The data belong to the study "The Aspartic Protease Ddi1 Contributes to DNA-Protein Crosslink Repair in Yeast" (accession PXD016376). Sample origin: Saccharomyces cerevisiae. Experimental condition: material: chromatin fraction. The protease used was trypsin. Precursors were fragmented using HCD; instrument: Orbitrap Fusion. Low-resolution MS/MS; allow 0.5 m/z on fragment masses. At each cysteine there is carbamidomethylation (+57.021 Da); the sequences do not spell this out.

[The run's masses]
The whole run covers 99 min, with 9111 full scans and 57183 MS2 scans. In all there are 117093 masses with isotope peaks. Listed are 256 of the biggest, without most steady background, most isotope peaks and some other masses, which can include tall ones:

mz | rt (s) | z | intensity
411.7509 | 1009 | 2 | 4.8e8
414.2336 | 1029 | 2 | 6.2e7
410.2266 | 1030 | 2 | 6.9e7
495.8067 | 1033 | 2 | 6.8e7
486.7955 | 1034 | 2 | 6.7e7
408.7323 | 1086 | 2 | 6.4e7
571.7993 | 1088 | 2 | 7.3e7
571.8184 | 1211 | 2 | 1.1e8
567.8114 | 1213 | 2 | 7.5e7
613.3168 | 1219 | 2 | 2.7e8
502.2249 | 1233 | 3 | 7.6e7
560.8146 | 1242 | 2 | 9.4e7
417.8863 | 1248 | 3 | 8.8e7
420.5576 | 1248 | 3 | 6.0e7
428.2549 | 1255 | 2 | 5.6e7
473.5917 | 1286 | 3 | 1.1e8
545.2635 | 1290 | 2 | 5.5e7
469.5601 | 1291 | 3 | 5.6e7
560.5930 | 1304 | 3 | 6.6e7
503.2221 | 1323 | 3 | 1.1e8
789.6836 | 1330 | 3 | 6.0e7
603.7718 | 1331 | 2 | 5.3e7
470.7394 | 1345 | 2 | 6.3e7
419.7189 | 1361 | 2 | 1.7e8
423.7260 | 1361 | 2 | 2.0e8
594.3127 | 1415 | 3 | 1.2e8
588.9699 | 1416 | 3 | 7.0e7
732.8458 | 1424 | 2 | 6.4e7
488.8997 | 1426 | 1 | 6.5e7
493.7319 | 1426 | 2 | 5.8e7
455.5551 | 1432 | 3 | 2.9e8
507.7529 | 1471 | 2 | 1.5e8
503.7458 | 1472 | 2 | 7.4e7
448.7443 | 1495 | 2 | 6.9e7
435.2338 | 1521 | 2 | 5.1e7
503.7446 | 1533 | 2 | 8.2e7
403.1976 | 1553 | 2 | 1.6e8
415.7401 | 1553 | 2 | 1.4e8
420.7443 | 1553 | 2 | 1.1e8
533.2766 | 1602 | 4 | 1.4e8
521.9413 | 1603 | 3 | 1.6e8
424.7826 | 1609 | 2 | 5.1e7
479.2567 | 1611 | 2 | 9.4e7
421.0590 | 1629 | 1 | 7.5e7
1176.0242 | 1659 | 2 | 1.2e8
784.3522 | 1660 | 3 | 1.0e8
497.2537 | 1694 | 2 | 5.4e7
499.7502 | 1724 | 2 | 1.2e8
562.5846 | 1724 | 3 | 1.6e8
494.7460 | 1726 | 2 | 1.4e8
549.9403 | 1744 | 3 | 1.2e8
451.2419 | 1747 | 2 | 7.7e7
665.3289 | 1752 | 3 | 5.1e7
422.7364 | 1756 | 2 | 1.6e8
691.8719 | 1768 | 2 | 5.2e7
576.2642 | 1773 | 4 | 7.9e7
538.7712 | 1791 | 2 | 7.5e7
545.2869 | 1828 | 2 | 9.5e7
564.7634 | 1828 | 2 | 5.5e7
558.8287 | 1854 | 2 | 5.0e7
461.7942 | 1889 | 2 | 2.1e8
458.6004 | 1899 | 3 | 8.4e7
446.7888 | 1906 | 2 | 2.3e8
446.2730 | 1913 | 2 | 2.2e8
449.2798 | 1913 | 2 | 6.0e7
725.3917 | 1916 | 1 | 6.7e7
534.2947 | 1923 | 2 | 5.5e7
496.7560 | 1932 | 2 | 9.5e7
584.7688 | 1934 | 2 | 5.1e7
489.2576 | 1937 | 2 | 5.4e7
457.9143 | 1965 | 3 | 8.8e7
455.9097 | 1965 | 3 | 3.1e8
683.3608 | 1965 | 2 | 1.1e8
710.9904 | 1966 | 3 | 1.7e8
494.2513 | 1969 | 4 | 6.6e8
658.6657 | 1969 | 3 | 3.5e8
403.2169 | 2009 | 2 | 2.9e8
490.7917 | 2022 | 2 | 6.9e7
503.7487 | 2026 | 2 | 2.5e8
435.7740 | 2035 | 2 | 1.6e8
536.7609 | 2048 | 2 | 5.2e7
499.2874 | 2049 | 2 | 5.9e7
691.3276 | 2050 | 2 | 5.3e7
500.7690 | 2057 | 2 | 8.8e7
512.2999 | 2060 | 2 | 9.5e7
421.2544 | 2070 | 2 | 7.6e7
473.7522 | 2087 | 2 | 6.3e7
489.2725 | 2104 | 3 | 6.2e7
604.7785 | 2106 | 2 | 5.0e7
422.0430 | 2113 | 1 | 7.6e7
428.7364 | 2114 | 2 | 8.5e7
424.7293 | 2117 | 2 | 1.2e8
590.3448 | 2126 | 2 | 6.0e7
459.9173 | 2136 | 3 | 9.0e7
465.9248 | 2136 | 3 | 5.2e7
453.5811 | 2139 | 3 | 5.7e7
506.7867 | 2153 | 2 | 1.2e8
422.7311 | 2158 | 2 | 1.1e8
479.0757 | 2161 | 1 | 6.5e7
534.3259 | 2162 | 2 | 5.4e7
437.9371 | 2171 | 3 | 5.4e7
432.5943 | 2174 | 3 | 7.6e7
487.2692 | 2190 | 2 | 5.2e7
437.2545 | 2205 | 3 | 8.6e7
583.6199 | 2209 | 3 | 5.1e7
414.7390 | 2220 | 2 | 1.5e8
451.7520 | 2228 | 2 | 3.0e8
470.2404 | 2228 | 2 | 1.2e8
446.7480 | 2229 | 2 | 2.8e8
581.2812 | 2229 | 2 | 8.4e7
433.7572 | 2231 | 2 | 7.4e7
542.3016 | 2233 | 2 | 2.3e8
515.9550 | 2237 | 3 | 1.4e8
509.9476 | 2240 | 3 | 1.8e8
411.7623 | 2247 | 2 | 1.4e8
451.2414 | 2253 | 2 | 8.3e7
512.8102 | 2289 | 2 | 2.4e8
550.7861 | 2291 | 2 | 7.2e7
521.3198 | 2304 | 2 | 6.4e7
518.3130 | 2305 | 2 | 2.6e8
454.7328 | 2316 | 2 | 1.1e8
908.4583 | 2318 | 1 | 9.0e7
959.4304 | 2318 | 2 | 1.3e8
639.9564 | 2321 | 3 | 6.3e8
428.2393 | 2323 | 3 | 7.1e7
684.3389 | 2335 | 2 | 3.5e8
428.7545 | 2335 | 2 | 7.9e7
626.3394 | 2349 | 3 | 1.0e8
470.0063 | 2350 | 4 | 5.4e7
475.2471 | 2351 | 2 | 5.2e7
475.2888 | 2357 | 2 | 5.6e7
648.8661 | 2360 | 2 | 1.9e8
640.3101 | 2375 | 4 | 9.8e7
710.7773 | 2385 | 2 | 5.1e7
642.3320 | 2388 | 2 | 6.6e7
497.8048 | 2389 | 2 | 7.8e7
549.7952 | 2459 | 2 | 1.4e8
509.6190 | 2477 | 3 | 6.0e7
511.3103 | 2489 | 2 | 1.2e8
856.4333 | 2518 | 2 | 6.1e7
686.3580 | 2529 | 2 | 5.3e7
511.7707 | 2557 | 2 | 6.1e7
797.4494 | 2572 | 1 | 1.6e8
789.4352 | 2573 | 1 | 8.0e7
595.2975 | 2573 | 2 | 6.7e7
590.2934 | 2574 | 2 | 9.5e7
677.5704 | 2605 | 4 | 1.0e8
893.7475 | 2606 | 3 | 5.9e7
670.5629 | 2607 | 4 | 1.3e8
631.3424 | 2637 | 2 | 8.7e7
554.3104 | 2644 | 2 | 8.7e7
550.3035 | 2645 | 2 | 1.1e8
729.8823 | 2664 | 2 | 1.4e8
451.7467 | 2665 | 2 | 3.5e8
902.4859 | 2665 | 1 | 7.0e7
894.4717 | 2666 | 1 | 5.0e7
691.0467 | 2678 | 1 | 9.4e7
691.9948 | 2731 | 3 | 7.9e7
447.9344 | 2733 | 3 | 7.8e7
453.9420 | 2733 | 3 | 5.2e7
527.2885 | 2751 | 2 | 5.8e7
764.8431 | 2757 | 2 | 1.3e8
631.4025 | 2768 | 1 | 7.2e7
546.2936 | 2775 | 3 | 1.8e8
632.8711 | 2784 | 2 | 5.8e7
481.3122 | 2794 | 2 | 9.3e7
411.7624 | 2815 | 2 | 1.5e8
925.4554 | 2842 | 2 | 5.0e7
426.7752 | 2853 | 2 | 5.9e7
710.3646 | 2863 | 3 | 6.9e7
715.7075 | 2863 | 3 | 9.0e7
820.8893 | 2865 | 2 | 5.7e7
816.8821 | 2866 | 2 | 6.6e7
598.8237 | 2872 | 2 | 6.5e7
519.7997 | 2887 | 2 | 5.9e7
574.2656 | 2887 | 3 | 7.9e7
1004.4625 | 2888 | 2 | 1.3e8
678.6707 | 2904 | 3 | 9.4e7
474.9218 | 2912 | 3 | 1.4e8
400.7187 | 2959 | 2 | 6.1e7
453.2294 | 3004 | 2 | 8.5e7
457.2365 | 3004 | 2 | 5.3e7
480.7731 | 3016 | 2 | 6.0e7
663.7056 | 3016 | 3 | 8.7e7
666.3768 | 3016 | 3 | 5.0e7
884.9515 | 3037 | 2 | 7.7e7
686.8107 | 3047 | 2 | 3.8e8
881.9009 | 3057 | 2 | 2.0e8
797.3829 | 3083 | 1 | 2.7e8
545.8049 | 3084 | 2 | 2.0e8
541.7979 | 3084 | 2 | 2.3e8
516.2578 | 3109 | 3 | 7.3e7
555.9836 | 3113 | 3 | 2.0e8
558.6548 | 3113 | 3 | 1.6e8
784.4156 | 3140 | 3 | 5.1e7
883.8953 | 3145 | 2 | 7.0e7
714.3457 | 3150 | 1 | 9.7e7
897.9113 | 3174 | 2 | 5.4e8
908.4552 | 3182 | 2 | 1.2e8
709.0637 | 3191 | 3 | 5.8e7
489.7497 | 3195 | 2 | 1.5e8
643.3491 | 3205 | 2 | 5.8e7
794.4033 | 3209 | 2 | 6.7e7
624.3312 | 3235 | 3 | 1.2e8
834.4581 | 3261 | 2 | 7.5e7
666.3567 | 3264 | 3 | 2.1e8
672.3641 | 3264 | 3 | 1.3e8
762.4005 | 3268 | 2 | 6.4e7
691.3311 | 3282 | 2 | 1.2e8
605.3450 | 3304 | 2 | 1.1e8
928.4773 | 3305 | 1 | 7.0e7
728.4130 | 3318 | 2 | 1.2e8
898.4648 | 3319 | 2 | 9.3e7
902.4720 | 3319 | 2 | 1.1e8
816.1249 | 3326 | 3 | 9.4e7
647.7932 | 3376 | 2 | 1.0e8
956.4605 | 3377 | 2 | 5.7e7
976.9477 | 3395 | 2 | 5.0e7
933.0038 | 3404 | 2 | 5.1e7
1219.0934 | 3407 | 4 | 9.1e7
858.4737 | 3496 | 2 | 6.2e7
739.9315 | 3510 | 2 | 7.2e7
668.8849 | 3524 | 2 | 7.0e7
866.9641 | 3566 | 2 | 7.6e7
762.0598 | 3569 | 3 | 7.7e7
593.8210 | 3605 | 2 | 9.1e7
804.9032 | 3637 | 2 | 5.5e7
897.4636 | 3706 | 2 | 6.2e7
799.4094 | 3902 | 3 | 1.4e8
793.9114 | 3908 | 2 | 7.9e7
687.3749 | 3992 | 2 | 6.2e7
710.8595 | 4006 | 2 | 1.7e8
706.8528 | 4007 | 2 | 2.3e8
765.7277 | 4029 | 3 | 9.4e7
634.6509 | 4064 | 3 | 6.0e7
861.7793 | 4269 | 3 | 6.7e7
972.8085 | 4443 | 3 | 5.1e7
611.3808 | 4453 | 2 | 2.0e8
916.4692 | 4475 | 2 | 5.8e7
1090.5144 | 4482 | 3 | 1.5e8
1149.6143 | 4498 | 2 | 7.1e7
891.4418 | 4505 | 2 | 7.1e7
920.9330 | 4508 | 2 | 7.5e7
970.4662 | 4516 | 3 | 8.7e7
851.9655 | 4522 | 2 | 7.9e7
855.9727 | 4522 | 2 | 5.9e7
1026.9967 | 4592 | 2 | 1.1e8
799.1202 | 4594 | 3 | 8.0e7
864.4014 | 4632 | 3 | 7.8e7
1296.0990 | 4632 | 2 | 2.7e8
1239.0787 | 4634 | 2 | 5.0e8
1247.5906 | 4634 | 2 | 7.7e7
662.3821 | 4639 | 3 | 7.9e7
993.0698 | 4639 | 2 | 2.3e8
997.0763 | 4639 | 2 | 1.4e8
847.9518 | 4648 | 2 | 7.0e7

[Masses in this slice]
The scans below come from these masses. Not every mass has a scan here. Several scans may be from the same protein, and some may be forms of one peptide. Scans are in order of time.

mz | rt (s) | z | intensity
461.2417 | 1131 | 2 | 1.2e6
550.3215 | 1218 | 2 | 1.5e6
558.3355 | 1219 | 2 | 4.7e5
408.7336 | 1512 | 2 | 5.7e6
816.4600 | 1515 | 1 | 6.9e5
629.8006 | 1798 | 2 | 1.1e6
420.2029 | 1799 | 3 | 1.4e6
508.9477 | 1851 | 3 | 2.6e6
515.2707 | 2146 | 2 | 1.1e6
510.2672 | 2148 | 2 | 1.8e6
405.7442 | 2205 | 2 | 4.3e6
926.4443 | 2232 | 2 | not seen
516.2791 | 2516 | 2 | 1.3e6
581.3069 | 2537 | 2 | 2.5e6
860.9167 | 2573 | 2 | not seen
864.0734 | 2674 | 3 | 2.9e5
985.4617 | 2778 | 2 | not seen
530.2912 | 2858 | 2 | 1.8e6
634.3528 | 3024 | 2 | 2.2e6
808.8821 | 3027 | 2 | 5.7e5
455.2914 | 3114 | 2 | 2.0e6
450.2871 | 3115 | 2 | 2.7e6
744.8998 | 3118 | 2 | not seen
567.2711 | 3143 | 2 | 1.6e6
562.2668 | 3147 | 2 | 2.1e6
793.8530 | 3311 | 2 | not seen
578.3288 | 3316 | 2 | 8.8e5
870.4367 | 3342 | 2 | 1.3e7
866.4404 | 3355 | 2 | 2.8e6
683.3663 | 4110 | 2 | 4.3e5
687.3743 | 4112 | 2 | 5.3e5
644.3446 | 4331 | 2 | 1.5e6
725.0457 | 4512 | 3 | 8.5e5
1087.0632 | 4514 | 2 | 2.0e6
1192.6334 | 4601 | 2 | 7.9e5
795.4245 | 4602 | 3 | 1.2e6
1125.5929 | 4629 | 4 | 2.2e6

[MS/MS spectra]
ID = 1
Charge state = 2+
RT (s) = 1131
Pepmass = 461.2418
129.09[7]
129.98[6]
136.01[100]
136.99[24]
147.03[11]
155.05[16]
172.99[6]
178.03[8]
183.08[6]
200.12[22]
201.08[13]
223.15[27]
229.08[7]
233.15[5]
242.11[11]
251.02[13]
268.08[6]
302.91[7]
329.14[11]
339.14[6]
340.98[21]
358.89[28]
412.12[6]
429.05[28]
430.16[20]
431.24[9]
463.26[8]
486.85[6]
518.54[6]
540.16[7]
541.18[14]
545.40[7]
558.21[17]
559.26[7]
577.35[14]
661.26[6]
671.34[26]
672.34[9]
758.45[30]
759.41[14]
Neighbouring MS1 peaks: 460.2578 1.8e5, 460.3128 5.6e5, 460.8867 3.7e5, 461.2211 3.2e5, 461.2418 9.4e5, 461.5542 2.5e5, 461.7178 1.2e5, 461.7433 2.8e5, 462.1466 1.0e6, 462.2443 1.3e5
Labelled peaks: 155.05 -> y1, 242.11 -> y2, 329.14 -> y3, 430.16 -> y4, 558.21 -> y5, 671.34 -> y6, 758.45 -> y7, 251.02 -> b2, 412.12 -> y4-H2O, 540.16 -> y5-H2O, 541.18 -> y5-NH3, 233.15 -> b2-H2O, 223.15 -> a2, 559.26 -> y5 M+1, 672.34 -> y6 M+1, 759.41 -> y7 M+1
Putative peptide: YSIQTSSK(+8) [very strong]

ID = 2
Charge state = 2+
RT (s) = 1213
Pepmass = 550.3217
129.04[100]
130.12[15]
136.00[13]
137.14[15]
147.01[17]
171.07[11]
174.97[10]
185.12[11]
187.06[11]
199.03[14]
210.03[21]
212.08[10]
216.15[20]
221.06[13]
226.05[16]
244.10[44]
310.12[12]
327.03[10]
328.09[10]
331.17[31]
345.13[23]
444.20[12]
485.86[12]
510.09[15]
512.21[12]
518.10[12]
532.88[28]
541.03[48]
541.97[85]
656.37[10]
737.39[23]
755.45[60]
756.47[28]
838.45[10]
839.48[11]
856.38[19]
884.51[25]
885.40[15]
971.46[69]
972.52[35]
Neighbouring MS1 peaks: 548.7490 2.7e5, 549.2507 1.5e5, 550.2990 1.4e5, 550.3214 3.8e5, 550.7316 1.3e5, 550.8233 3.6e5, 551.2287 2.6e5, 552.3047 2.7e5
Labelled peaks: 147.01 -> y1, 244.10 -> y2, 331.17 -> y3, 444.20 -> y4, 755.45 -> y7, 884.51 -> y8, 971.46 -> y9, 216.15 -> b2, 345.13 -> b3, 656.37 -> b6, 856.38 -> b8, 129.04 -> y1-H2O, 226.05 -> y2-H2O, 737.39 -> y7-H2O, 199.03 -> b2-NH3, 327.03 -> b3-H2O, 838.45 -> b8-H2O, 839.48 -> b8-NH3, 541.03 -> precursor-H2O²⁺, 756.47 -> y7 M+1, 885.40 -> y8 M+1, 972.52 -> y9 M+1
Putative peptide: KSEPTIISPK [very strong]

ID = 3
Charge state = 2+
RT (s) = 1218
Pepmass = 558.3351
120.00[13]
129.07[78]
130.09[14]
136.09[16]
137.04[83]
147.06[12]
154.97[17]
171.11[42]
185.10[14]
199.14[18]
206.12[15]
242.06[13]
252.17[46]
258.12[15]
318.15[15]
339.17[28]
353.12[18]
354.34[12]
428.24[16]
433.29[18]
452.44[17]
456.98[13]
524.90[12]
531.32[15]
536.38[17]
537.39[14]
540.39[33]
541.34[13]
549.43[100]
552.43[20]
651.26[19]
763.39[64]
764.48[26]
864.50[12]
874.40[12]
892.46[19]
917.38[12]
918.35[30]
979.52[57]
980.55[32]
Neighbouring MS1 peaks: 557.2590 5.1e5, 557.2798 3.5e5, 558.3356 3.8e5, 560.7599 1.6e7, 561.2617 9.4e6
Labelled peaks: 154.97 -> y1, 252.17 -> y2, 339.17 -> y3, 763.39 -> y7, 892.46 -> y8, 979.52 -> y9, 353.12 -> b3, 864.50 -> b8, 137.04 -> y1-H2O, 206.12 -> b2-H2O, 549.43 -> precursor-H2O²⁺, 764.48 -> y7 M+1, 980.55 -> y9 M+1
Putative peptide: K(+8)SEPTIISPK(+8) [very strong]

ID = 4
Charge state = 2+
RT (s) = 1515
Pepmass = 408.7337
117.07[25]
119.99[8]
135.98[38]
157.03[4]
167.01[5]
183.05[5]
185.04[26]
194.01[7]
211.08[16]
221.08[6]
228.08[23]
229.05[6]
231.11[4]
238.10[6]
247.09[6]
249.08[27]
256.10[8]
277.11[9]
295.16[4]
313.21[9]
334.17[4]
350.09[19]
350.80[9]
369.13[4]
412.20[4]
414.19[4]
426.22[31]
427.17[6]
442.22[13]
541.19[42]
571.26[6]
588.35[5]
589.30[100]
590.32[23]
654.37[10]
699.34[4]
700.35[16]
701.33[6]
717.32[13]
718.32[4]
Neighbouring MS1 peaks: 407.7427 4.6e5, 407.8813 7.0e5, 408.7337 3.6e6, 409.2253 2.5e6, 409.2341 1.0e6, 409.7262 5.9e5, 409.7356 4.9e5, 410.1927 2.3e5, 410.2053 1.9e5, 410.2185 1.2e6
Labelled peaks: 185.04 -> y1, 256.10 -> y2, 369.13 -> y3, 426.22 -> y4, 589.30 -> y5, 295.16 -> y5²⁺, 717.32 -> y6, 228.08 -> b2, 167.01 -> y1-H2O, 238.10 -> y2-H2O, 571.26 -> y5-H2O, 699.34 -> y6-H2O, 700.35 -> y6-NH3, 211.08 -> b2-NH3, 135.98 -> imm(Y), 427.17 -> y4 M+1, 590.32 -> y5 M+1, 701.33 -> y6-NH3 M+1, 718.32 -> y6 M+1
Putative peptide: VQYGLAR(+10) [very strong]

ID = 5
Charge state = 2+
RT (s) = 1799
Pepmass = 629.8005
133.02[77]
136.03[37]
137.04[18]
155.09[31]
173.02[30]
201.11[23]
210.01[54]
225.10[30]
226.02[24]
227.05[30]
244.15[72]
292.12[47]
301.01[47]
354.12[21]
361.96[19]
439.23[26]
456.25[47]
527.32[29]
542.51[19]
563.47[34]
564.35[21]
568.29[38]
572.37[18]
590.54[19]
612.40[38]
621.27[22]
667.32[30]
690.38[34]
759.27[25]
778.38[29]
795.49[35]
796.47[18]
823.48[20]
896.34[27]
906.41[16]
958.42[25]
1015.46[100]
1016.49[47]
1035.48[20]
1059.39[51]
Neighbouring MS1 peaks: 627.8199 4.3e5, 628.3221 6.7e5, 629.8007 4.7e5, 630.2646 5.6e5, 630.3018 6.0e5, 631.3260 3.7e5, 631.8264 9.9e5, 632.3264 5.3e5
Labelled peaks: 155.09 -> y1, 292.12 -> y2, 439.23 -> y3, 568.29 -> y4, 667.32 -> y5, 795.49 -> y6, 958.42 -> y7, 1015.46 -> y8, 572.37 -> y9²⁺, 244.15 -> b2, 301.01 -> b3, 778.38 -> y6-NH3, 227.05 -> b2-NH3, 136.03 -> imm(Y), 796.47 -> y6 M+1, 1016.49 -> y8 M+1
Putative peptide: DQGYQVEFHK(+8) [very strong]

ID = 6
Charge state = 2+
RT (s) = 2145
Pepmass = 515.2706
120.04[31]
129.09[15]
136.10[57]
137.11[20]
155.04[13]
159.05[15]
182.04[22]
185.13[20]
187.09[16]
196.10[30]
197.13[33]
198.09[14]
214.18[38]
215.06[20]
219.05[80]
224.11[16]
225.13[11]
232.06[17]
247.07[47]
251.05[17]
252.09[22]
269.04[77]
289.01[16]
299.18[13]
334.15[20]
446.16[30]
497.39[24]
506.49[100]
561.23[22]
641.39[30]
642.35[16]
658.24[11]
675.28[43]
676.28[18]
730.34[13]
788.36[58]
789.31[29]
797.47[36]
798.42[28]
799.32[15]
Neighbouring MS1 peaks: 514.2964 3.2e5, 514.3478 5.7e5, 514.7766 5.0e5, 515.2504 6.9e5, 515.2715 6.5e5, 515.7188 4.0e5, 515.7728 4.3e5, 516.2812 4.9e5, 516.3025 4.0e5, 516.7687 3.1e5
Labelled peaks: 185.13 -> y1, 299.18 -> y2, 446.16 -> y3, 561.23 -> y4, 675.28 -> y5, 788.36 -> y6, 658.24 -> y5-NH3, 224.11 -> b2-H2O, 214.18 -> a2, 506.49 -> precursor-H2O²⁺, 120.04 -> imm(F), 676.28 -> y5 M+1, 789.31 -> y6 M+1
Putative peptide: QILNDFNR(+10) [very strong]

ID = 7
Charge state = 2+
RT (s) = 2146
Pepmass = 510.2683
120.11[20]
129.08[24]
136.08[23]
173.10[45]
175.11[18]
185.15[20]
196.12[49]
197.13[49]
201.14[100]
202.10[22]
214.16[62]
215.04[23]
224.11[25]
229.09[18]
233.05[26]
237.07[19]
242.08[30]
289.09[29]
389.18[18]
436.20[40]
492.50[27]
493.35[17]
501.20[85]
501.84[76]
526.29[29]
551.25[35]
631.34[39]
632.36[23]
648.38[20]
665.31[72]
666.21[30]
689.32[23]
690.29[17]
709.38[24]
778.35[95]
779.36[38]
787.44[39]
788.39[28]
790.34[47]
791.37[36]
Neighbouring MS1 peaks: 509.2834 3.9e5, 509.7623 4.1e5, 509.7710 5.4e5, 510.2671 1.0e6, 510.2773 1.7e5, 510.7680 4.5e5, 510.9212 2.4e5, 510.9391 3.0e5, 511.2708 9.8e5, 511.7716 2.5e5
Relative to scan 6, the neutral mass is about 10.00 Da lighter. Shifted by that mass: scan 6's y1 to 175.11, y2 to 289.09, y3 to 436.20, y4 to 551.25, y5 to 665.31.
Labelled peaks: 175.11 -> y1, 289.09 -> y2, 436.20 -> y3, 551.25 -> y4, 665.31 -> y5, 778.35 -> y6, 242.08 -> b2, 224.11 -> b2-H2O, 214.16 -> a2, 501.20 -> precursor-H2O²⁺, 120.11 -> imm(F), 666.21 -> y5 M+1, 779.36 -> y6 M+1
Putative peptide: QILNDFNR [very strong]

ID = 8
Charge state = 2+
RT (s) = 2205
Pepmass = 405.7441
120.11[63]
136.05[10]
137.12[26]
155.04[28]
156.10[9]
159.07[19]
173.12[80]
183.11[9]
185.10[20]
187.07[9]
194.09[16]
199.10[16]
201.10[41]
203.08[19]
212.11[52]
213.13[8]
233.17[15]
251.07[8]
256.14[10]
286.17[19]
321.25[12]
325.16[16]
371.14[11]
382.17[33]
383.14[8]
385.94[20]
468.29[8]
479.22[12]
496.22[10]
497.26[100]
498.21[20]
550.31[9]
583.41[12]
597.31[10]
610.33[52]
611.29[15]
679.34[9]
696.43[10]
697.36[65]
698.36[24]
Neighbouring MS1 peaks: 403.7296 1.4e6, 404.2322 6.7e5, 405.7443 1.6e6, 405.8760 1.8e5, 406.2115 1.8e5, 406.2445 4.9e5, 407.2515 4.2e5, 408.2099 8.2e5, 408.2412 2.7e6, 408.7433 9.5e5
Labelled peaks: 155.04 -> y1, 382.17 -> y3, 497.26 -> y4, 610.33 -> y5, 697.36 -> y6, 201.10 -> b2, 137.12 -> y1-H2O, 479.22 -> y4-H2O, 679.34 -> y6-H2O, 183.11 -> b2-H2O, 173.12 -> a2, 286.17 -> a3, 383.14 -> y3 M+1, 498.21 -> y4 M+1, 611.29 -> y5 M+1, 698.36 -> y6 M+1
Putative peptide: LSLDNIK(+8) [very strong]

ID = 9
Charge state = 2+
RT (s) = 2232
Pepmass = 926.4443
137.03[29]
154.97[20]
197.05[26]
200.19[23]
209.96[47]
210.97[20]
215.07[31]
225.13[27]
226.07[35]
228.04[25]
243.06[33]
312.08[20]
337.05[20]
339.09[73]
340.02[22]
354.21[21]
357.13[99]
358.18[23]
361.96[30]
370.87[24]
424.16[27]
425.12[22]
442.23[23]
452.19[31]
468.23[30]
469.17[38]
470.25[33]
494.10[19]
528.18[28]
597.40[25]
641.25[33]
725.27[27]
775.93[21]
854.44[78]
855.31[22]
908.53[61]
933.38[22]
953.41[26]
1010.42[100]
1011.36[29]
Labelled peaks: 154.97 -> y1, 226.07 -> y2, 354.21 -> y3, 469.17 -> y4, 597.40 -> y5, 725.27 -> y6, 854.44 -> y7, 953.41 -> y8, 1010.42 -> y9, 243.06 -> b2, 357.13 -> b3, 137.03 -> y1-H2O, 337.05 -> y3-NH3, 225.13 -> b2-H2O, 339.09 -> b3-H2O, 452.19 -> b4-H2O, 215.07 -> a2, 442.23 -> a4, 358.18 -> b3 M+1, 855.31 -> y7 M+1, 1011.36 -> y9 M+1
Putative peptide: ELNLENEGVEQQDQAK(+8) [very strong]

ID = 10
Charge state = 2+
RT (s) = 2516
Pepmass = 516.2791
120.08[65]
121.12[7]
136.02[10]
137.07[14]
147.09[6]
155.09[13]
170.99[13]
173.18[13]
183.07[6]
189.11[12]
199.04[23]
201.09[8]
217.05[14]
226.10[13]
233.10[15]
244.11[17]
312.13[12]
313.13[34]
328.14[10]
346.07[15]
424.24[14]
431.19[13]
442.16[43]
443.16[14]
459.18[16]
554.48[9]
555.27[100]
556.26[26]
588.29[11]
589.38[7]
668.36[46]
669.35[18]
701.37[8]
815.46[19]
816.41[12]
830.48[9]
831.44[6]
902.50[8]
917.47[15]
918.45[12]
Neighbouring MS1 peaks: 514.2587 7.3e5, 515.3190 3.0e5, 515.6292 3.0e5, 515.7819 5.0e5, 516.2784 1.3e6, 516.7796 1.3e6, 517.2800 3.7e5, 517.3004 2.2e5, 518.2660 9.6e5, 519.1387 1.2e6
Labelled peaks: 815.46 -> y6, 902.50 -> y7, 217.05 -> b2, 701.37 -> b6, 313.13 -> y2-H2O, 442.16 -> y3-H2O, 199.04 -> b2-H2O, 312.13 -> b3-H2O, 189.11 -> a2, 816.41 -> y6 M+1
Putative peptide: ESLLEERR [weak]

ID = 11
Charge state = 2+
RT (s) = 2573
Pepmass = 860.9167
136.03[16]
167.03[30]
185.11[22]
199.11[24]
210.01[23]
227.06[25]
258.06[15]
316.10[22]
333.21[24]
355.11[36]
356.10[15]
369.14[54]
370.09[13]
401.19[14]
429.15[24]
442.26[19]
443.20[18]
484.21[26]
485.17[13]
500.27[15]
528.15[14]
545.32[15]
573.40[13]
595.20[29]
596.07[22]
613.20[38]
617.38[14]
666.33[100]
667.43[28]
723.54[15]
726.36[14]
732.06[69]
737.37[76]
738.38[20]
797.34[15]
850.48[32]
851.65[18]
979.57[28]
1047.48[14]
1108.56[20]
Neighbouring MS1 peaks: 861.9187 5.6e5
Labelled peaks: 185.11 -> y1, 369.14 -> y3, 666.33 -> y6, 737.37 -> y7, 850.48 -> y8, 979.57 -> y9, 1108.56 -> y10, 732.06 -> y13²⁺, 356.10 -> b3, 485.17 -> b4, 613.20 -> b5, 167.03 -> y1-H2O, 595.20 -> b5-H2O, 370.09 -> y3 M+1, 667.43 -> y6 M+1, 738.38 -> y7 M+1, 851.65 -> y8 M+1
Putative peptide: EEPEQEEIAPSLPSR(+10) [very strong]

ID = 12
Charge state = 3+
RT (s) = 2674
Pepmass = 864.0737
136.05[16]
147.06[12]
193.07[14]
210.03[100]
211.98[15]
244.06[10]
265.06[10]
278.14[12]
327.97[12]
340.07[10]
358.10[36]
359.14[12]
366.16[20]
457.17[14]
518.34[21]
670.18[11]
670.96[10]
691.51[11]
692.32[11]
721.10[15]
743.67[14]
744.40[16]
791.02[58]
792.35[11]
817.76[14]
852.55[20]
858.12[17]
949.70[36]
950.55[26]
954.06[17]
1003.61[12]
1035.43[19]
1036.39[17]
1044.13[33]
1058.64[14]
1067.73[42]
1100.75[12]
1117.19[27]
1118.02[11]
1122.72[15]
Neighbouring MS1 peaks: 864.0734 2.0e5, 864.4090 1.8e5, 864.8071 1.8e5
Labelled peaks: 147.06 -> y1, 278.14 -> y2, 954.06 -> y16²⁺, 1003.61 -> y17²⁺, 1067.73 -> y18²⁺, 1117.19 -> y19²⁺, 791.02 -> y20³⁺, 358.10 -> b3, 457.17 -> b4, 743.67 -> b13²⁺, 1044.13 -> b18²⁺, 1100.75 -> b19²⁺, 1058.64 -> y18-H2O²⁺, 340.07 -> b3-H2O, 193.07 -> a2, 136.05 -> imm(Y), 359.14 -> b3 M+1
Putative peptide: GYHVQVTARDEDDLDENELLMK [strong]

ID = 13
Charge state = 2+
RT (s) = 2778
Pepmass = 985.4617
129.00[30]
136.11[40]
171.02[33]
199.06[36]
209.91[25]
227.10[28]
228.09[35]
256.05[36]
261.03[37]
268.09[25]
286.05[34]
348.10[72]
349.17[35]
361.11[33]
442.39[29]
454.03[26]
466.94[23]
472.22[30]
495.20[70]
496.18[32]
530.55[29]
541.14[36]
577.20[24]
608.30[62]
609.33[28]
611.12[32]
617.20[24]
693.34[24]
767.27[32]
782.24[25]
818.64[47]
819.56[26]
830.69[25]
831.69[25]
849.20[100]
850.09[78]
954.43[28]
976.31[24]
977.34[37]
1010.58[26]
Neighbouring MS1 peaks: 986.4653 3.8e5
Labelled peaks: 261.03 -> y2, 348.10 -> y3, 495.20 -> y4, 608.30 -> y5, 1010.58 -> y8, 849.20 -> y15²⁺, 472.22 -> b5, 129.00 -> y1-H2O, 256.05 -> b3-H2O, 454.03 -> b5-H2O, 541.14 -> b6-H2O, 976.31 -> precursor-H2O²⁺, 609.33 -> y5 M+1
Putative peptide: GSEPTSSVSQCEILFSNK [strong]

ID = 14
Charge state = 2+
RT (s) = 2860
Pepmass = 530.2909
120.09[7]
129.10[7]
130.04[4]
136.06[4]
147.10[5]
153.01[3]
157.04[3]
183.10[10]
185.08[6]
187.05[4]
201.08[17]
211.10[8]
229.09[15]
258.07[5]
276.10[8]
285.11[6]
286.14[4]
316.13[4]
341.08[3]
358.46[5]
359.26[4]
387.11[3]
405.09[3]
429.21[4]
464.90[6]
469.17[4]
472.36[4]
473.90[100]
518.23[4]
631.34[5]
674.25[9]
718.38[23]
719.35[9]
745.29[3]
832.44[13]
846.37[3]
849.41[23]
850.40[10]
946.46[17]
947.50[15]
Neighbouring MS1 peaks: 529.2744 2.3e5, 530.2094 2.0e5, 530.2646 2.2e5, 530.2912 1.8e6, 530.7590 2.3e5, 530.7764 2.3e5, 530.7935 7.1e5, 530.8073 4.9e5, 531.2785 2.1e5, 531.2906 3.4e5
Labelled peaks: 147.10 -> y1, 276.10 -> y2, 405.09 -> y3, 518.23 -> y4, 631.34 -> y5, 316.13 -> y5²⁺, 718.38 -> y6, 849.41 -> y7, 946.46 -> y8, 473.90 -> y8²⁺, 211.10 -> b2, 429.21 -> b4, 129.10 -> y1-H2O, 258.07 -> y2-H2O, 387.11 -> y3-H2O, 832.44 -> y7-NH3, 183.10 -> a2, 719.35 -> y6 M+1, 850.40 -> y7 M+1
Putative peptide: LPMSLLEEK [very strong]

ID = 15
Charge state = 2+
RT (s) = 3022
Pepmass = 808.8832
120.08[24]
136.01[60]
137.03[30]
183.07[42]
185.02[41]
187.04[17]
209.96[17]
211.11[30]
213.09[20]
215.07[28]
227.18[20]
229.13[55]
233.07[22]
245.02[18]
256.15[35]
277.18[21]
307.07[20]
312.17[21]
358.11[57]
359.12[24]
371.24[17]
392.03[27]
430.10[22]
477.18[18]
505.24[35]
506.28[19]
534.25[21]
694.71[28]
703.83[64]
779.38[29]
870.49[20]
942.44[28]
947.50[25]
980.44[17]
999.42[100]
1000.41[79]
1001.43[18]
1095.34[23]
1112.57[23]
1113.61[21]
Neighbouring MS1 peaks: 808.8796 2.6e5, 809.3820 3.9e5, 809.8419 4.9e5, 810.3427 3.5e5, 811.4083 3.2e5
Labelled peaks: 256.15 -> y2, 371.24 -> y3, 534.25 -> y4, 779.38 -> y7, 942.44 -> y8, 999.42 -> y9, 1112.57 -> y10, 229.13 -> b2, 358.11 -> b3, 505.24 -> b4, 211.11 -> b2-H2O, 477.18 -> a4, 120.08 -> imm(F), 136.01 -> imm(Y), 1000.41 -> y9 M+1
Putative peptide: LDEFIGYSSAYDTK(+8) [very strong]

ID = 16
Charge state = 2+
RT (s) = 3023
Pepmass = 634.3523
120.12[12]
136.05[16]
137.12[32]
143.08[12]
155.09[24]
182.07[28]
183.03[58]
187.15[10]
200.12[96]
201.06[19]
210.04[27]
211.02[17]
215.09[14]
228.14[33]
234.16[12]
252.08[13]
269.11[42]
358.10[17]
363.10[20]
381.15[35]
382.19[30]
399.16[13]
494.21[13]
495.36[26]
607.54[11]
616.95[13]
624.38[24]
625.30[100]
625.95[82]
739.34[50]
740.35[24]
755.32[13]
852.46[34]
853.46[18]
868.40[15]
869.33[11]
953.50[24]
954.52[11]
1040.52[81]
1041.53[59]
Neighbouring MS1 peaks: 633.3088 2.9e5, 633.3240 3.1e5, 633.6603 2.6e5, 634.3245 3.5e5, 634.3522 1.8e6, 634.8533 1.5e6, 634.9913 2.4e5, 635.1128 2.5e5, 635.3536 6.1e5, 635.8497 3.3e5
Labelled peaks: 155.09 -> y1, 269.11 -> y2, 495.36 -> y4, 624.38 -> y5, 739.34 -> y6, 852.46 -> y7, 953.50 -> y8, 1040.52 -> y9, 228.14 -> b2, 137.12 -> y1-H2O, 252.08 -> y2-NH3, 210.04 -> b2-H2O, 399.16 -> b4-NH3, 755.32 -> b7-H2O, 868.40 -> b8-H2O, 200.12 -> a2, 625.30 -> precursor-H2O²⁺, 740.35 -> y6 M+1, 853.46 -> y7 M+1, 954.52 -> y8 M+1, 1041.53 -> y9 M+1
Putative peptide: QVSTLDELLNK(+8) [very strong]

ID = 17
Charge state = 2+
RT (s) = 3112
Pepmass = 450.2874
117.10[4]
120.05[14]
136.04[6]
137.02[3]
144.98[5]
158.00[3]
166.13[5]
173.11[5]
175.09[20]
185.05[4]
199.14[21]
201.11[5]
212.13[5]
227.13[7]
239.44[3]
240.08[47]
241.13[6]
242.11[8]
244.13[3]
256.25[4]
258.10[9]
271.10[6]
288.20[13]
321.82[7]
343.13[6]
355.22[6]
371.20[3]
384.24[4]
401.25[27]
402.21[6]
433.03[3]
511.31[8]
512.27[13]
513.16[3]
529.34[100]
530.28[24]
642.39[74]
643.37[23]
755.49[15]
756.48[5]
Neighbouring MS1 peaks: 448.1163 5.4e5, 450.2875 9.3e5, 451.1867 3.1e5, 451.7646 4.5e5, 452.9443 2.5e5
Labelled peaks: 175.09 -> y1, 288.20 -> y2, 401.25 -> y3, 529.34 -> y4, 642.39 -> y5, 321.82 -> y5²⁺, 755.49 -> y6, 144.98 -> b2, 258.10 -> b3, 371.20 -> b4, 158.00 -> y1-NH3, 271.10 -> y2-NH3, 384.24 -> y3-NH3, 511.31 -> y4-H2O, 512.27 -> y4-NH3, 240.08 -> b3-H2O, 117.10 -> a2, 402.21 -> y3 M+1, 513.16 -> y4-NH3 M+1, 530.28 -> y4 M+1, 643.37 -> y5 M+1, 756.48 -> y6 M+1
Putative peptide: GSLIQLLR [very strong]

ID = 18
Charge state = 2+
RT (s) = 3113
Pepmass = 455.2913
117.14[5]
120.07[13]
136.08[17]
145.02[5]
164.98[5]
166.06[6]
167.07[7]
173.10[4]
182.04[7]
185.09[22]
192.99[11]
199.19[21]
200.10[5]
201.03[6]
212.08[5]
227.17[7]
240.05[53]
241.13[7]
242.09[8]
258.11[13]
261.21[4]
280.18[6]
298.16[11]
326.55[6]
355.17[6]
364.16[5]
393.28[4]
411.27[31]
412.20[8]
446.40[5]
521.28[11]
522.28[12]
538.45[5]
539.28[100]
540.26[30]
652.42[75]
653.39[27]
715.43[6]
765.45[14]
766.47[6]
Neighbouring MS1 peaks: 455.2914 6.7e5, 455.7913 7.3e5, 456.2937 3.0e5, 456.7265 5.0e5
Against scan 17, the neutral mass is about 10.01 Da heavier. Shared peaks include that scan's b2 and b3. Shifted by that mass: that scan's y1 to 185.09, y2 to 298.16, y3 to 411.27, y4 to 539.28, y5 to 652.42.
Labelled peaks: 185.09 -> y1, 298.16 -> y2, 411.27 -> y3, 539.28 -> y4, 652.42 -> y5, 765.45 -> y6, 145.02 -> b2, 258.11 -> b3, 167.07 -> y1-H2O, 280.18 -> y2-H2O, 393.28 -> y3-H2O, 521.28 -> y4-H2O, 522.28 -> y4-NH3, 240.05 -> b3-H2O, 117.14 -> a2, 446.40 -> precursor-H2O²⁺, 412.20 -> y3 M+1, 540.26 -> y4 M+1, 653.39 -> y5 M+1, 766.47 -> y6 M+1
Putative peptide: GSLIQLLR(+10) [very strong]

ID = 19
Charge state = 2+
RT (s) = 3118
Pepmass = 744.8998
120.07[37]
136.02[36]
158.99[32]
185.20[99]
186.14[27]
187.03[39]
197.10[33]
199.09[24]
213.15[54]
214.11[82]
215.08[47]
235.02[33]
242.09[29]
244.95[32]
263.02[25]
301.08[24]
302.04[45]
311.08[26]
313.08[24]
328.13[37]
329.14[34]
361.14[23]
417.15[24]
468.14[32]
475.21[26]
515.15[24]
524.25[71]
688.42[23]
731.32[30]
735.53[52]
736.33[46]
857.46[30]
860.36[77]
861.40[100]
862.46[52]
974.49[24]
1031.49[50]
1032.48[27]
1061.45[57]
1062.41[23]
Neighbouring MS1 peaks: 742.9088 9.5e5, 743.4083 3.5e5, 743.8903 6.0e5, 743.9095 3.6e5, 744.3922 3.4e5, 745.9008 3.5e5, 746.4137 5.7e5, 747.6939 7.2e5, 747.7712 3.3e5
Labelled peaks: 313.08 -> y3, 524.25 -> y5, 857.46 -> y8, 1061.45 -> y10, 242.09 -> b2, 311.08 -> b3-H2O, 468.14 -> b5-NH3, 214.11 -> a2, 301.08 -> a3, 735.53 -> precursor-H2O²⁺, 120.07 -> imm(F), 136.02 -> imm(Y)
Putative peptide: QISVGFIGYPNTGK(+8) [very strong]

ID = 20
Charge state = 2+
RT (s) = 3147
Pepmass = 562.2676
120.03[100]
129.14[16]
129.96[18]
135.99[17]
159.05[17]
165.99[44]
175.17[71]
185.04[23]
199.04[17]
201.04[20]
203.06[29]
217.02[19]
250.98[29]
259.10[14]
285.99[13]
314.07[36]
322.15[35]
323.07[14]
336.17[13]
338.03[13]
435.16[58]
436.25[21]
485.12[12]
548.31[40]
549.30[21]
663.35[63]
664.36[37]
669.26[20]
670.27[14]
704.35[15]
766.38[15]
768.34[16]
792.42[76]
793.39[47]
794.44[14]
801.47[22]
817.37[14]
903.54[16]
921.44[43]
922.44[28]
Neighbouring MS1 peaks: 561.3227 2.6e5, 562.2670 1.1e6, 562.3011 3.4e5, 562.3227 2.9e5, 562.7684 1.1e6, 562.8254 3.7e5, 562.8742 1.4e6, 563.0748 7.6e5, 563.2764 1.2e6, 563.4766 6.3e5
Labelled peaks: 175.17 -> y1, 322.15 -> y2, 435.16 -> y3, 548.31 -> y4, 663.35 -> y5, 792.42 -> y6, 921.44 -> y7, 203.06 -> b2, 185.04 -> b2-H2O, 314.07 -> b3-H2O, 120.03 -> imm(F), 436.25 -> y3 M+1, 793.39 -> y6 M+1, 922.44 -> y7 M+1
Putative peptide: DSEEDILFR [very strong]

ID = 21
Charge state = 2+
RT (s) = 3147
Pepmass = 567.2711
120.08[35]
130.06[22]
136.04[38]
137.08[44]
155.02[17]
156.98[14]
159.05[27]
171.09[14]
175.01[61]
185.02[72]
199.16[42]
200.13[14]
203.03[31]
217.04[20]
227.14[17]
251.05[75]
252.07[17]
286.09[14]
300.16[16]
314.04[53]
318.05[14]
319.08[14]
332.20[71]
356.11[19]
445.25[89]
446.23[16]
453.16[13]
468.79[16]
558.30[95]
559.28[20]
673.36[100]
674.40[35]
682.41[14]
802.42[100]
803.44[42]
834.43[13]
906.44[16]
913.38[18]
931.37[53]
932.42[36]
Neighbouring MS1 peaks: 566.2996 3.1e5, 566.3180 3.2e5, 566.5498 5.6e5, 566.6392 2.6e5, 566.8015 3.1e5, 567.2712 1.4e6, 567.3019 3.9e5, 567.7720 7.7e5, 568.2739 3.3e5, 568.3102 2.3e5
Against scan 20, the neutral mass is about 10.01 Da heavier. Shared peaks include that scan's b2. Moved by the same mass: scan 20's y2 to 332.20, y3 to 445.25, y5 to 673.36, y6 to 802.42, y7 to 931.37.
Labelled peaks: 332.20 -> y2, 445.25 -> y3, 673.36 -> y5, 802.42 -> y6, 931.37 -> y7, 203.03 -> b2, 913.38 -> y7-H2O, 314.04 -> b3-H2O, 175.01 -> a2, 185.02 -> y1 or b2-H2O, 120.08 -> imm(F), 446.23 -> y3 M+1, 674.40 -> y5 M+1, 803.44 -> y6 M+1, 932.42 -> y7 M+1
Putative peptide: DSEEDILFR(+10) [very strong]

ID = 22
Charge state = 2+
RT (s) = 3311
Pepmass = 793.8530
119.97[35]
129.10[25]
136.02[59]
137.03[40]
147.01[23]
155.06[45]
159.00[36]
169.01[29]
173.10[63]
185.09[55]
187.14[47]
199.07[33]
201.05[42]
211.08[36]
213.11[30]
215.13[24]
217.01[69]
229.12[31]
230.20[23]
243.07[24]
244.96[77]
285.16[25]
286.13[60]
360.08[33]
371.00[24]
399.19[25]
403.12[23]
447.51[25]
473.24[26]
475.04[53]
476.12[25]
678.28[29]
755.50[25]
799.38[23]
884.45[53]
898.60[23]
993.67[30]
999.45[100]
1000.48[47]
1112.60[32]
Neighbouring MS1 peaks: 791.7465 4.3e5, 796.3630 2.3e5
Labelled peaks: 155.06 -> y1, 286.13 -> y2, 399.19 -> y3, 755.50 -> y6, 884.45 -> y7, 999.45 -> y8, 1112.60 -> y9, 244.96 -> b2, 360.08 -> b3, 475.04 -> b4, 217.01 -> a2, 1000.48 -> y8 M+1
Putative peptide: DEDDLDENELLMK(+8) [very strong]

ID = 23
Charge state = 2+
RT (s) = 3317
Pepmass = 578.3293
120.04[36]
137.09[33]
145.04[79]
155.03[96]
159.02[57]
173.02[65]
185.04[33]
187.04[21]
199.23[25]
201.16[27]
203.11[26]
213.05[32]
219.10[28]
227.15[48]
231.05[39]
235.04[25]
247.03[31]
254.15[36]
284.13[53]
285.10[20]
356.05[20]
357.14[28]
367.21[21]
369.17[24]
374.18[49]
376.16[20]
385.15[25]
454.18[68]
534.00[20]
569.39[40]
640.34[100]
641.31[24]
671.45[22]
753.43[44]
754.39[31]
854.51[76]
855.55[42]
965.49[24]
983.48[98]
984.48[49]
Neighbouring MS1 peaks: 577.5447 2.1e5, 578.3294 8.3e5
Labelled peaks: 155.03 -> y1, 254.15 -> y2, 367.21 -> y3, 454.18 -> y4, 640.34 -> y5, 753.43 -> y6, 854.51 -> y7, 983.48 -> y8, 173.02 -> b2, 137.09 -> y1-H2O, 965.49 -> y8-H2O, 534.00 -> y9-H2O²⁺, 284.13 -> b3-H2O, 385.15 -> b4-H2O, 145.04 -> a2, 569.39 -> precursor-H2O²⁺, 159.02 -> imm(W), 641.31 -> y5 M+1, 855.55 -> y7 M+1, 984.48 -> y8 M+1
Putative peptide: ATETLWSLVK(+8) [very strong]

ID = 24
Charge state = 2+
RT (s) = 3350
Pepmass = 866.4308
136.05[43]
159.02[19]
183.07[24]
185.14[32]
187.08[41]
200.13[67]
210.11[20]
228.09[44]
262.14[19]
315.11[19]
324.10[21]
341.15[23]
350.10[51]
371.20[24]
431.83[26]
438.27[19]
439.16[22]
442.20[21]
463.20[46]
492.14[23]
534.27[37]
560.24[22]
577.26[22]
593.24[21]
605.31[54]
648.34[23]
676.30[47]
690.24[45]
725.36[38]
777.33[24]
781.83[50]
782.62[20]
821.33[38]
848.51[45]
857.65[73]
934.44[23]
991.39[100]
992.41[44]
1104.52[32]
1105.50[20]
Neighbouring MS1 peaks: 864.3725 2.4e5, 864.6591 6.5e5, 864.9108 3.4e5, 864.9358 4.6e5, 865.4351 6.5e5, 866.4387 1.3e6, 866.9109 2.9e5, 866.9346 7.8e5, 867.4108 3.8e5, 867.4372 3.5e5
Labelled peaks: 262.14 -> y2, 690.24 -> y6, 821.33 -> y7, 934.44 -> y8, 991.39 -> y9, 1104.52 -> y10, 228.09 -> b2, 341.15 -> b3, 210.11 -> b2-H2O, 324.10 -> b3-NH3, 438.27 -> b4-H2O, 439.16 -> b4-NH3, 200.13 -> a2, 857.65 -> precursor-H2O²⁺, 992.41 -> y9 M+1, 1105.50 -> y10 M+1
Putative peptide: QVLDATLGLMGNQEDK [very strong]

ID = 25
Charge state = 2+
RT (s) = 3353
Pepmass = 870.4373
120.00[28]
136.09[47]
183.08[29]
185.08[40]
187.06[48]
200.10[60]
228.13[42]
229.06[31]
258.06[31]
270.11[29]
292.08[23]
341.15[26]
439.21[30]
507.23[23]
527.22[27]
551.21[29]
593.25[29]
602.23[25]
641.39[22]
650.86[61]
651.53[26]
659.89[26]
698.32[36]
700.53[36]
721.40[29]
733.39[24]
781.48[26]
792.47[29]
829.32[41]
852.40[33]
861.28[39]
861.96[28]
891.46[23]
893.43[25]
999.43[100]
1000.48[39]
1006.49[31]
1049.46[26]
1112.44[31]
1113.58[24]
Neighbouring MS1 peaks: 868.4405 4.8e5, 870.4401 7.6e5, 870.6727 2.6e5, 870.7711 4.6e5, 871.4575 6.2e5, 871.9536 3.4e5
Compared with scan 24, this peptide measures about 8.01 Da heavier. The peaks in common include scan 24's b2 and b3. Moved by the same mass: scan 24's y2 to 270.11, y6 to 698.32, y7 to 829.32, y9 to 999.43, y10 to 1112.44.
Labelled peaks: 270.11 -> y2, 641.39 -> y5, 698.32 -> y6, 829.32 -> y7, 999.43 -> y9, 1112.44 -> y10, 700.53 -> y13²⁺, 228.13 -> b2, 341.15 -> b3, 439.21 -> b4-NH3, 781.48 -> b8-NH3, 893.43 -> b9-H2O, 200.10 -> a2, 527.22 -> y4 or b5, 861.28 -> precursor-H2O²⁺, 1000.48 -> y9 M+1, 1113.58 -> y10 M+1
Putative peptide: QVLDATLGLMGNQEDK(+8) [very strong]

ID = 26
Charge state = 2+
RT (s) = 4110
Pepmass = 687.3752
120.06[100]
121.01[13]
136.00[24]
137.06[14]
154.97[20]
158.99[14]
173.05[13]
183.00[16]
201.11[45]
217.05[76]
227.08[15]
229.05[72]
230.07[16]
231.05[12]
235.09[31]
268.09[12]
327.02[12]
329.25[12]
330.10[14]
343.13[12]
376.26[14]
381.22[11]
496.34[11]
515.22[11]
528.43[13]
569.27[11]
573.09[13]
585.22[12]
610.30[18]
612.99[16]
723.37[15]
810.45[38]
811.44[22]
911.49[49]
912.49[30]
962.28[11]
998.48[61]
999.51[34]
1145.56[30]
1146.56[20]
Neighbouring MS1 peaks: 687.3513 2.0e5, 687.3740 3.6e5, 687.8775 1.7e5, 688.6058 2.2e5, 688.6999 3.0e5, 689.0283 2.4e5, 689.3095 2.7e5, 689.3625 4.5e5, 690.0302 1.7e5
Labelled peaks: 154.97 -> y1, 268.09 -> y2, 381.22 -> y3, 496.34 -> y4, 610.30 -> y5, 723.37 -> y6, 810.45 -> y7, 911.49 -> y8, 998.48 -> y9, 1145.56 -> y10, 229.05 -> b2, 376.26 -> b3, 201.11 -> a2, 120.06 -> imm(F), 811.44 -> y7 M+1, 912.49 -> y8 M+1, 999.51 -> y9 M+1, 1146.56 -> y10 M+1
Putative peptide: IDFSTSLNDLLK(+8) [very strong]

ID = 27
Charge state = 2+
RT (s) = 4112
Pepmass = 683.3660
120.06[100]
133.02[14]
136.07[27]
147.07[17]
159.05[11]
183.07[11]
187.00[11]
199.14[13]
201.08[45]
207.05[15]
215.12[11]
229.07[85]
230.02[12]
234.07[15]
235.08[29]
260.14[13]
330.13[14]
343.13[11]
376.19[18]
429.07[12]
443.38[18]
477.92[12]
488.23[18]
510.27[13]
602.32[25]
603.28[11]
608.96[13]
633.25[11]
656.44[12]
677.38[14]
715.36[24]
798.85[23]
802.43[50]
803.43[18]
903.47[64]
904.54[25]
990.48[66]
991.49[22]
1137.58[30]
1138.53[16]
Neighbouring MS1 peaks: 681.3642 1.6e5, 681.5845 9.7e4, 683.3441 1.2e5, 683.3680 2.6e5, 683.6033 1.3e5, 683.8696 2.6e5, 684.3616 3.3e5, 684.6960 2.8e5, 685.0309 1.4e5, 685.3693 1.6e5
Against scan 26, this peptide measures about 8.02 Da lighter. Shared peaks include scan 26's b2 and b3. Moved by the same mass: that scan's y1 to 147.07, y2 to 260.14, y4 to 488.23, y5 to 602.32, y6 to 715.36.
Labelled peaks: 147.07 -> y1, 260.14 -> y2, 488.23 -> y4, 602.32 -> y5, 715.36 -> y6, 802.43 -> y7, 903.47 -> y8, 990.48 -> y9, 1137.58 -> y10, 229.07 -> b2, 376.19 -> b3, 443.38 -> y8-H2O²⁺, 633.25 -> b6-H2O, 201.08 -> a2, 120.06 -> imm(F), 603.28 -> y5 M+1, 803.43 -> y7 M+1, 904.54 -> y8 M+1, 991.49 -> y9 M+1, 1138.53 -> y10 M+1
Putative peptide: IDFSTSLNDLLK [very strong]

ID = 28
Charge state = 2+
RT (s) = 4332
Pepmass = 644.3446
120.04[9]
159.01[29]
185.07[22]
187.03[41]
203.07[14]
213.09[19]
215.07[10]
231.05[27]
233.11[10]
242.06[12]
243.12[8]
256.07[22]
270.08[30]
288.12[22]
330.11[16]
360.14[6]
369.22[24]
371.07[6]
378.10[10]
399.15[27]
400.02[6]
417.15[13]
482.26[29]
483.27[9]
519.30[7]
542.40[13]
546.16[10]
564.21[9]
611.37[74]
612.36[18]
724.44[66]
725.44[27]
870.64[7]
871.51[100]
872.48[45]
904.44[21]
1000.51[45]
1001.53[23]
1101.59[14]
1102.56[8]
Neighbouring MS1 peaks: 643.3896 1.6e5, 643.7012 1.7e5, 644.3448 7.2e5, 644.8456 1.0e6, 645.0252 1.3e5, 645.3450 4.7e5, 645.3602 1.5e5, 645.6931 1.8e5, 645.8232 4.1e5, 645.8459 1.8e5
Labelled peaks: 185.07 -> y1, 256.07 -> y2, 369.22 -> y3, 482.26 -> y4, 611.37 -> y5, 724.44 -> y6, 871.51 -> y7, 1000.51 -> y8, 1101.59 -> y9, 187.03 -> b2, 288.12 -> b3, 417.15 -> b4, 564.21 -> b5, 542.40 -> y9-H2O²⁺, 270.08 -> b3-H2O, 399.15 -> b4-H2O, 546.16 -> b5-H2O, 159.01 -> a2, 120.04 -> imm(F), 400.02 -> b4-H2O M+1, 483.27 -> y4 M+1, 612.36 -> y5 M+1, 725.44 -> y6 M+1, 872.48 -> y7 M+1, 1001.53 -> y8 M+1, 1102.56 -> y9 M+1
Putative peptide: DATEFIEILAR(+10) [very strong]

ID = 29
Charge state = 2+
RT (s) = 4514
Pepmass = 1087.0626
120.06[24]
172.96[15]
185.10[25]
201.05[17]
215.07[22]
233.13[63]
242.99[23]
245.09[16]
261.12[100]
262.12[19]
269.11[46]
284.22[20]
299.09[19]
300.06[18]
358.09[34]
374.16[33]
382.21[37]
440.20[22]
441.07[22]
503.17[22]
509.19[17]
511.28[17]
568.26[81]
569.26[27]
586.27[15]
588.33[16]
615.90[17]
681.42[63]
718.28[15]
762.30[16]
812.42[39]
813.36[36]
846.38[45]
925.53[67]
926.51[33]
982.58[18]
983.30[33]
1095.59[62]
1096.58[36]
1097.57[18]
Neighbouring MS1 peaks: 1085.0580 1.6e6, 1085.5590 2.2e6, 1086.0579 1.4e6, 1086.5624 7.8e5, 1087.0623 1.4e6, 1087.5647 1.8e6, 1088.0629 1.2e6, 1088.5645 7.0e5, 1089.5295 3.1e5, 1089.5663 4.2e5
Labelled peaks: 269.11 -> y3, 382.21 -> y4, 511.28 -> y5, 568.26 -> y6, 681.42 -> y7, 812.42 -> y8, 925.53 -> y9, 1095.59 -> y11, 261.12 -> b2, 374.16 -> b3, 503.17 -> b4, 242.99 -> b2-H2O, 233.13 -> a2, 120.06 -> imm(F), 569.26 -> y6 M+1, 926.51 -> y9 M+1, 1096.58 -> y11 M+1
Putative peptide: LFLEDETTEGIIMLGEIGGK(+8) [very strong]

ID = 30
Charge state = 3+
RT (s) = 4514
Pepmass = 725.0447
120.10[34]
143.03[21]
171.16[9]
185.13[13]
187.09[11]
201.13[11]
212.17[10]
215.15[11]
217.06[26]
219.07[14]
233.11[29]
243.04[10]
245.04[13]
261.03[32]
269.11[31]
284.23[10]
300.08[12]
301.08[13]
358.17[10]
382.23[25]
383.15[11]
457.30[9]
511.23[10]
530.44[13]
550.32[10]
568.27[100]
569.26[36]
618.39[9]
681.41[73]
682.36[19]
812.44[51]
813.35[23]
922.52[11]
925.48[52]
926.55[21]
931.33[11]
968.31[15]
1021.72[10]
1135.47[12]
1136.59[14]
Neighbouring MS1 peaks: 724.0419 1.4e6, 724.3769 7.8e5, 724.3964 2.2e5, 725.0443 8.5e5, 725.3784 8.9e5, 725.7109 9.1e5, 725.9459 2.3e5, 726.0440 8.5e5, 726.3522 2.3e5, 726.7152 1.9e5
The same neutral mass as scan 29, in a different charge state and at about the same time. The peaks in common include that scan's b2, y3, y4, y5, y6, y7, y8 and y9.
Labelled peaks: 212.17 -> y2, 269.11 -> y3, 382.23 -> y4, 511.23 -> y5, 568.27 -> y6, 681.41 -> y7, 812.44 -> y8, 925.48 -> y9, 261.03 -> b2, 618.39 -> b5, 1135.47 -> b10, 550.32 -> y6-H2O, 243.04 -> b2-H2O, 931.33 -> b8-H2O, 233.11 -> a2, 120.10 -> imm(F), 569.26 -> y6 M+1, 682.36 -> y7 M+1, 813.35 -> y8 M+1, 926.55 -> y9 M+1
Putative peptide: LFLEDETTEGIIMLGEIGGK(+8) [very strong]

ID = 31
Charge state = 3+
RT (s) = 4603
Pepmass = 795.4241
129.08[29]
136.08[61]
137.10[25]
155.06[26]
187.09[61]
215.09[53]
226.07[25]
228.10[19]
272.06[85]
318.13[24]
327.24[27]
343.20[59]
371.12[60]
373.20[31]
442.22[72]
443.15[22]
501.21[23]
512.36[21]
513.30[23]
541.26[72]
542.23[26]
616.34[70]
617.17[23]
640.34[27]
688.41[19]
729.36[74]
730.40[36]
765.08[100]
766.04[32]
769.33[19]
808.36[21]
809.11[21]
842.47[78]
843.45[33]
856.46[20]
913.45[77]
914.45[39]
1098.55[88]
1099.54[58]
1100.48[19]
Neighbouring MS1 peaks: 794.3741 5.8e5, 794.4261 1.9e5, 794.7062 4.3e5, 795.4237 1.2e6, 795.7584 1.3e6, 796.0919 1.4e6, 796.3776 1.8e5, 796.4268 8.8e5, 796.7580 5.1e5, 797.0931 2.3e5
Labelled peaks: 155.06 -> y1, 226.07 -> y2, 373.20 -> y3, 501.21 -> y4, 616.34 -> y5, 729.36 -> y6, 842.47 -> y7, 913.45 -> y8, 1098.55 -> y10, 765.08 -> y14²⁺, 808.36 -> y15²⁺, 215.09 -> b2, 272.06 -> b3, 371.12 -> b4, 442.22 -> b5, 541.26 -> b6, 640.34 -> b7, 769.33 -> b8, 856.46 -> b9, 187.09 -> a2, 513.30 -> a6, 136.08 -> imm(Y), 443.15 -> b5 M+1, 542.23 -> b6 M+1, 617.17 -> y5 M+1, 730.40 -> y6 M+1, 843.45 -> y7 M+1, 914.45 -> y8 M+1, 1099.54 -> y10 M+1
Putative peptide: DVGVAVVESPGYLGQALLDQFAK(+8) [very strong]

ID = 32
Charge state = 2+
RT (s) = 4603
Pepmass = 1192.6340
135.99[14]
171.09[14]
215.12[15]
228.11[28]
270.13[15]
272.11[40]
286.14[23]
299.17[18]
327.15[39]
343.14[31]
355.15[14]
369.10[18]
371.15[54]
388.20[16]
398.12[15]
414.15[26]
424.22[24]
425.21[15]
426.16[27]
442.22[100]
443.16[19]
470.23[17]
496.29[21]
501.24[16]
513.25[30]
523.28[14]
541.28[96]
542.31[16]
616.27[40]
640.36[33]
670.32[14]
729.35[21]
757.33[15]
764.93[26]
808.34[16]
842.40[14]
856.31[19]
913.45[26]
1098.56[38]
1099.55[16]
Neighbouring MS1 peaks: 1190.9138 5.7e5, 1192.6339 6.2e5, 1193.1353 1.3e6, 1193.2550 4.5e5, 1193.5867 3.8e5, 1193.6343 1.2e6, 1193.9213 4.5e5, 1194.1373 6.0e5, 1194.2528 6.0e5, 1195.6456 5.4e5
Same neutral mass as scan 31, at another charge and at about the same time. The peaks in common include that scan's y4, y5, y6, y7, y8, y10, y14²⁺ and y15²⁺.
Labelled peaks: 501.24 -> y4, 616.27 -> y5, 729.35 -> y6, 842.40 -> y7, 913.45 -> y8, 1098.56 -> y10, 764.93 -> y14²⁺, 808.34 -> y15²⁺, 215.12 -> b2, 272.11 -> b3, 371.15 -> b4, 442.22 -> b5, 541.28 -> b6, 640.36 -> b7, 856.31 -> b9, 355.15 -> y3-H2O, 424.22 -> b5-H2O, 523.28 -> b6-H2O, 343.14 -> a4, 414.15 -> a5, 513.25 -> a6, 135.99 -> imm(Y), 443.16 -> b5 M+1, 542.31 -> b6 M+1, 1099.55 -> y10 M+1
Putative peptide: DVGVAVVESPGYLGQALLDQFAK(+8) [very strong]

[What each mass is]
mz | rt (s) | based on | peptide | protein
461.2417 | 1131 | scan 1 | YSIQTSSK(+8) | ABP1
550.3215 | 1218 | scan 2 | KSEPTIISPK | ABP1
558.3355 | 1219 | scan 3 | K(+8)SEPTIISPK(+8) | ABP1
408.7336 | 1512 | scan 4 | VQYGLAR(+10) | ABP1
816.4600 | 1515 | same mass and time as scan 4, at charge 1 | VQYGLAR(+10) | ABP1
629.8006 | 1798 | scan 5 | DQGYQVEFHK(+8) | SER33
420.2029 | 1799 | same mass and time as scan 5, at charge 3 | DQGYQVEFHK(+8) | SER33
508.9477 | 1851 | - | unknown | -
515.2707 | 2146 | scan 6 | QILNDFNR(+10) | NOG2
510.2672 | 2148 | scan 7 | QILNDFNR | NOG2
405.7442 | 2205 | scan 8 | LSLDNIK(+8) | PRP5
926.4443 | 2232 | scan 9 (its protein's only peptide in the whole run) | ELNLENEGVEQQDQAK(+8) | MAP2 (rests on one peptide)
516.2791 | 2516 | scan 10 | ESLLEERR (only a guess) | PRP5, if the peptide is right
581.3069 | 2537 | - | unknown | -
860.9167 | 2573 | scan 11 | EEPEQEEIAPSLPSR(+10) | ABP1
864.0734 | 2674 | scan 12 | GYHVQVTARDEDDLDENELLMK | ABP1
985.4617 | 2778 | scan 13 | GSEPTSSVSQCEILFSNK | ABZ2
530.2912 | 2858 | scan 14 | LPMSLLEEK | NOG2
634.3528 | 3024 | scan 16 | QVSTLDELLNK(+8) | SER33 (or a close relative)
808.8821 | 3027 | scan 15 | LDEFIGYSSAYDTK(+8) | GPI17
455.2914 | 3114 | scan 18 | GSLIQLLR(+10) | NOG2
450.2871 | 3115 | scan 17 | GSLIQLLR | NOG2
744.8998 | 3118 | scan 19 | QISVGFIGYPNTGK(+8) | NOG2
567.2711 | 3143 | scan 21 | DSEEDILFR(+10) | NOG2
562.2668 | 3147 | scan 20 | DSEEDILFR | NOG2
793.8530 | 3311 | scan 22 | DEDDLDENELLMK(+8) | ABP1
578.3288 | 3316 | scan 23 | ATETLWSLVK(+8) | GPI17
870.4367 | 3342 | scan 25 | QVLDATLGLMGNQEDK(+8) | NOG2
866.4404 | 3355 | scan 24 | QVLDATLGLMGNQEDK | NOG2
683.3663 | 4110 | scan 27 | IDFSTSLNDLLK | ABZ2
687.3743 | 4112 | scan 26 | IDFSTSLNDLLK(+8) | ABZ2
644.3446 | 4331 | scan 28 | DATEFIEILAR(+10) | NOG2
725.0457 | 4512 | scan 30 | LFLEDETTEGIIMLGEIGGK(+8) | LSC1
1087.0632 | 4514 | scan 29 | LFLEDETTEGIIMLGEIGGK(+8) | LSC1
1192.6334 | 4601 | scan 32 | DVGVAVVESPGYLGQALLDQFAK(+8) | LSC1
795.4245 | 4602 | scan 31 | DVGVAVVESPGYLGQALLDQFAK(+8) | LSC1
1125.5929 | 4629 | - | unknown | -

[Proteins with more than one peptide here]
- Scans 1, 2, 3, 4, 11, 12 and 22: 6 peptides of Actin-binding protein (ABP1, P15891). These scans cover residues 64-70, 113-134, 143-150, 382-391 and 465-479 of its 592 residues.
- Scans 5 and 16: 2 peptides of D-3-phosphoglycerate dehydrogenase 2 (SER33, P40510). These scans cover residues 77-86 and 240-250 of its 469 residues. 1 of the peptides could also come from a close relative.
- Scans 6, 7, 14, 17, 18, 19, 20, 21, 24, 25 and 28: 7 peptides of Nucleolar GTP-binding protein 2 (NOG2, P53742). These scans cover residues 113-121, 175-190, 297-304, 315-328, 377-385, 423-433 and 452-459 of its 486 residues.
- Scans 13, 26 and 27: 2 peptides of Aminodeoxychorismate lyase (ABZ2, Q03266). These scans cover residues 138-149 and 274-291 of its 374 residues.
- Scans 15 and 23: 2 peptides of GPI transamidase component GPI17 (GPI17, Q04080). These scans cover residues 120-133 and 387-396 of its 534 residues.
- Scans 29, 30, 31 and 32: 2 peptides of Succinate--CoA ligase [ADP-forming] subunit alpha, mitochondrial (LSC1, P53598). These scans cover residues 224-243 and 305-327 of its 329 residues.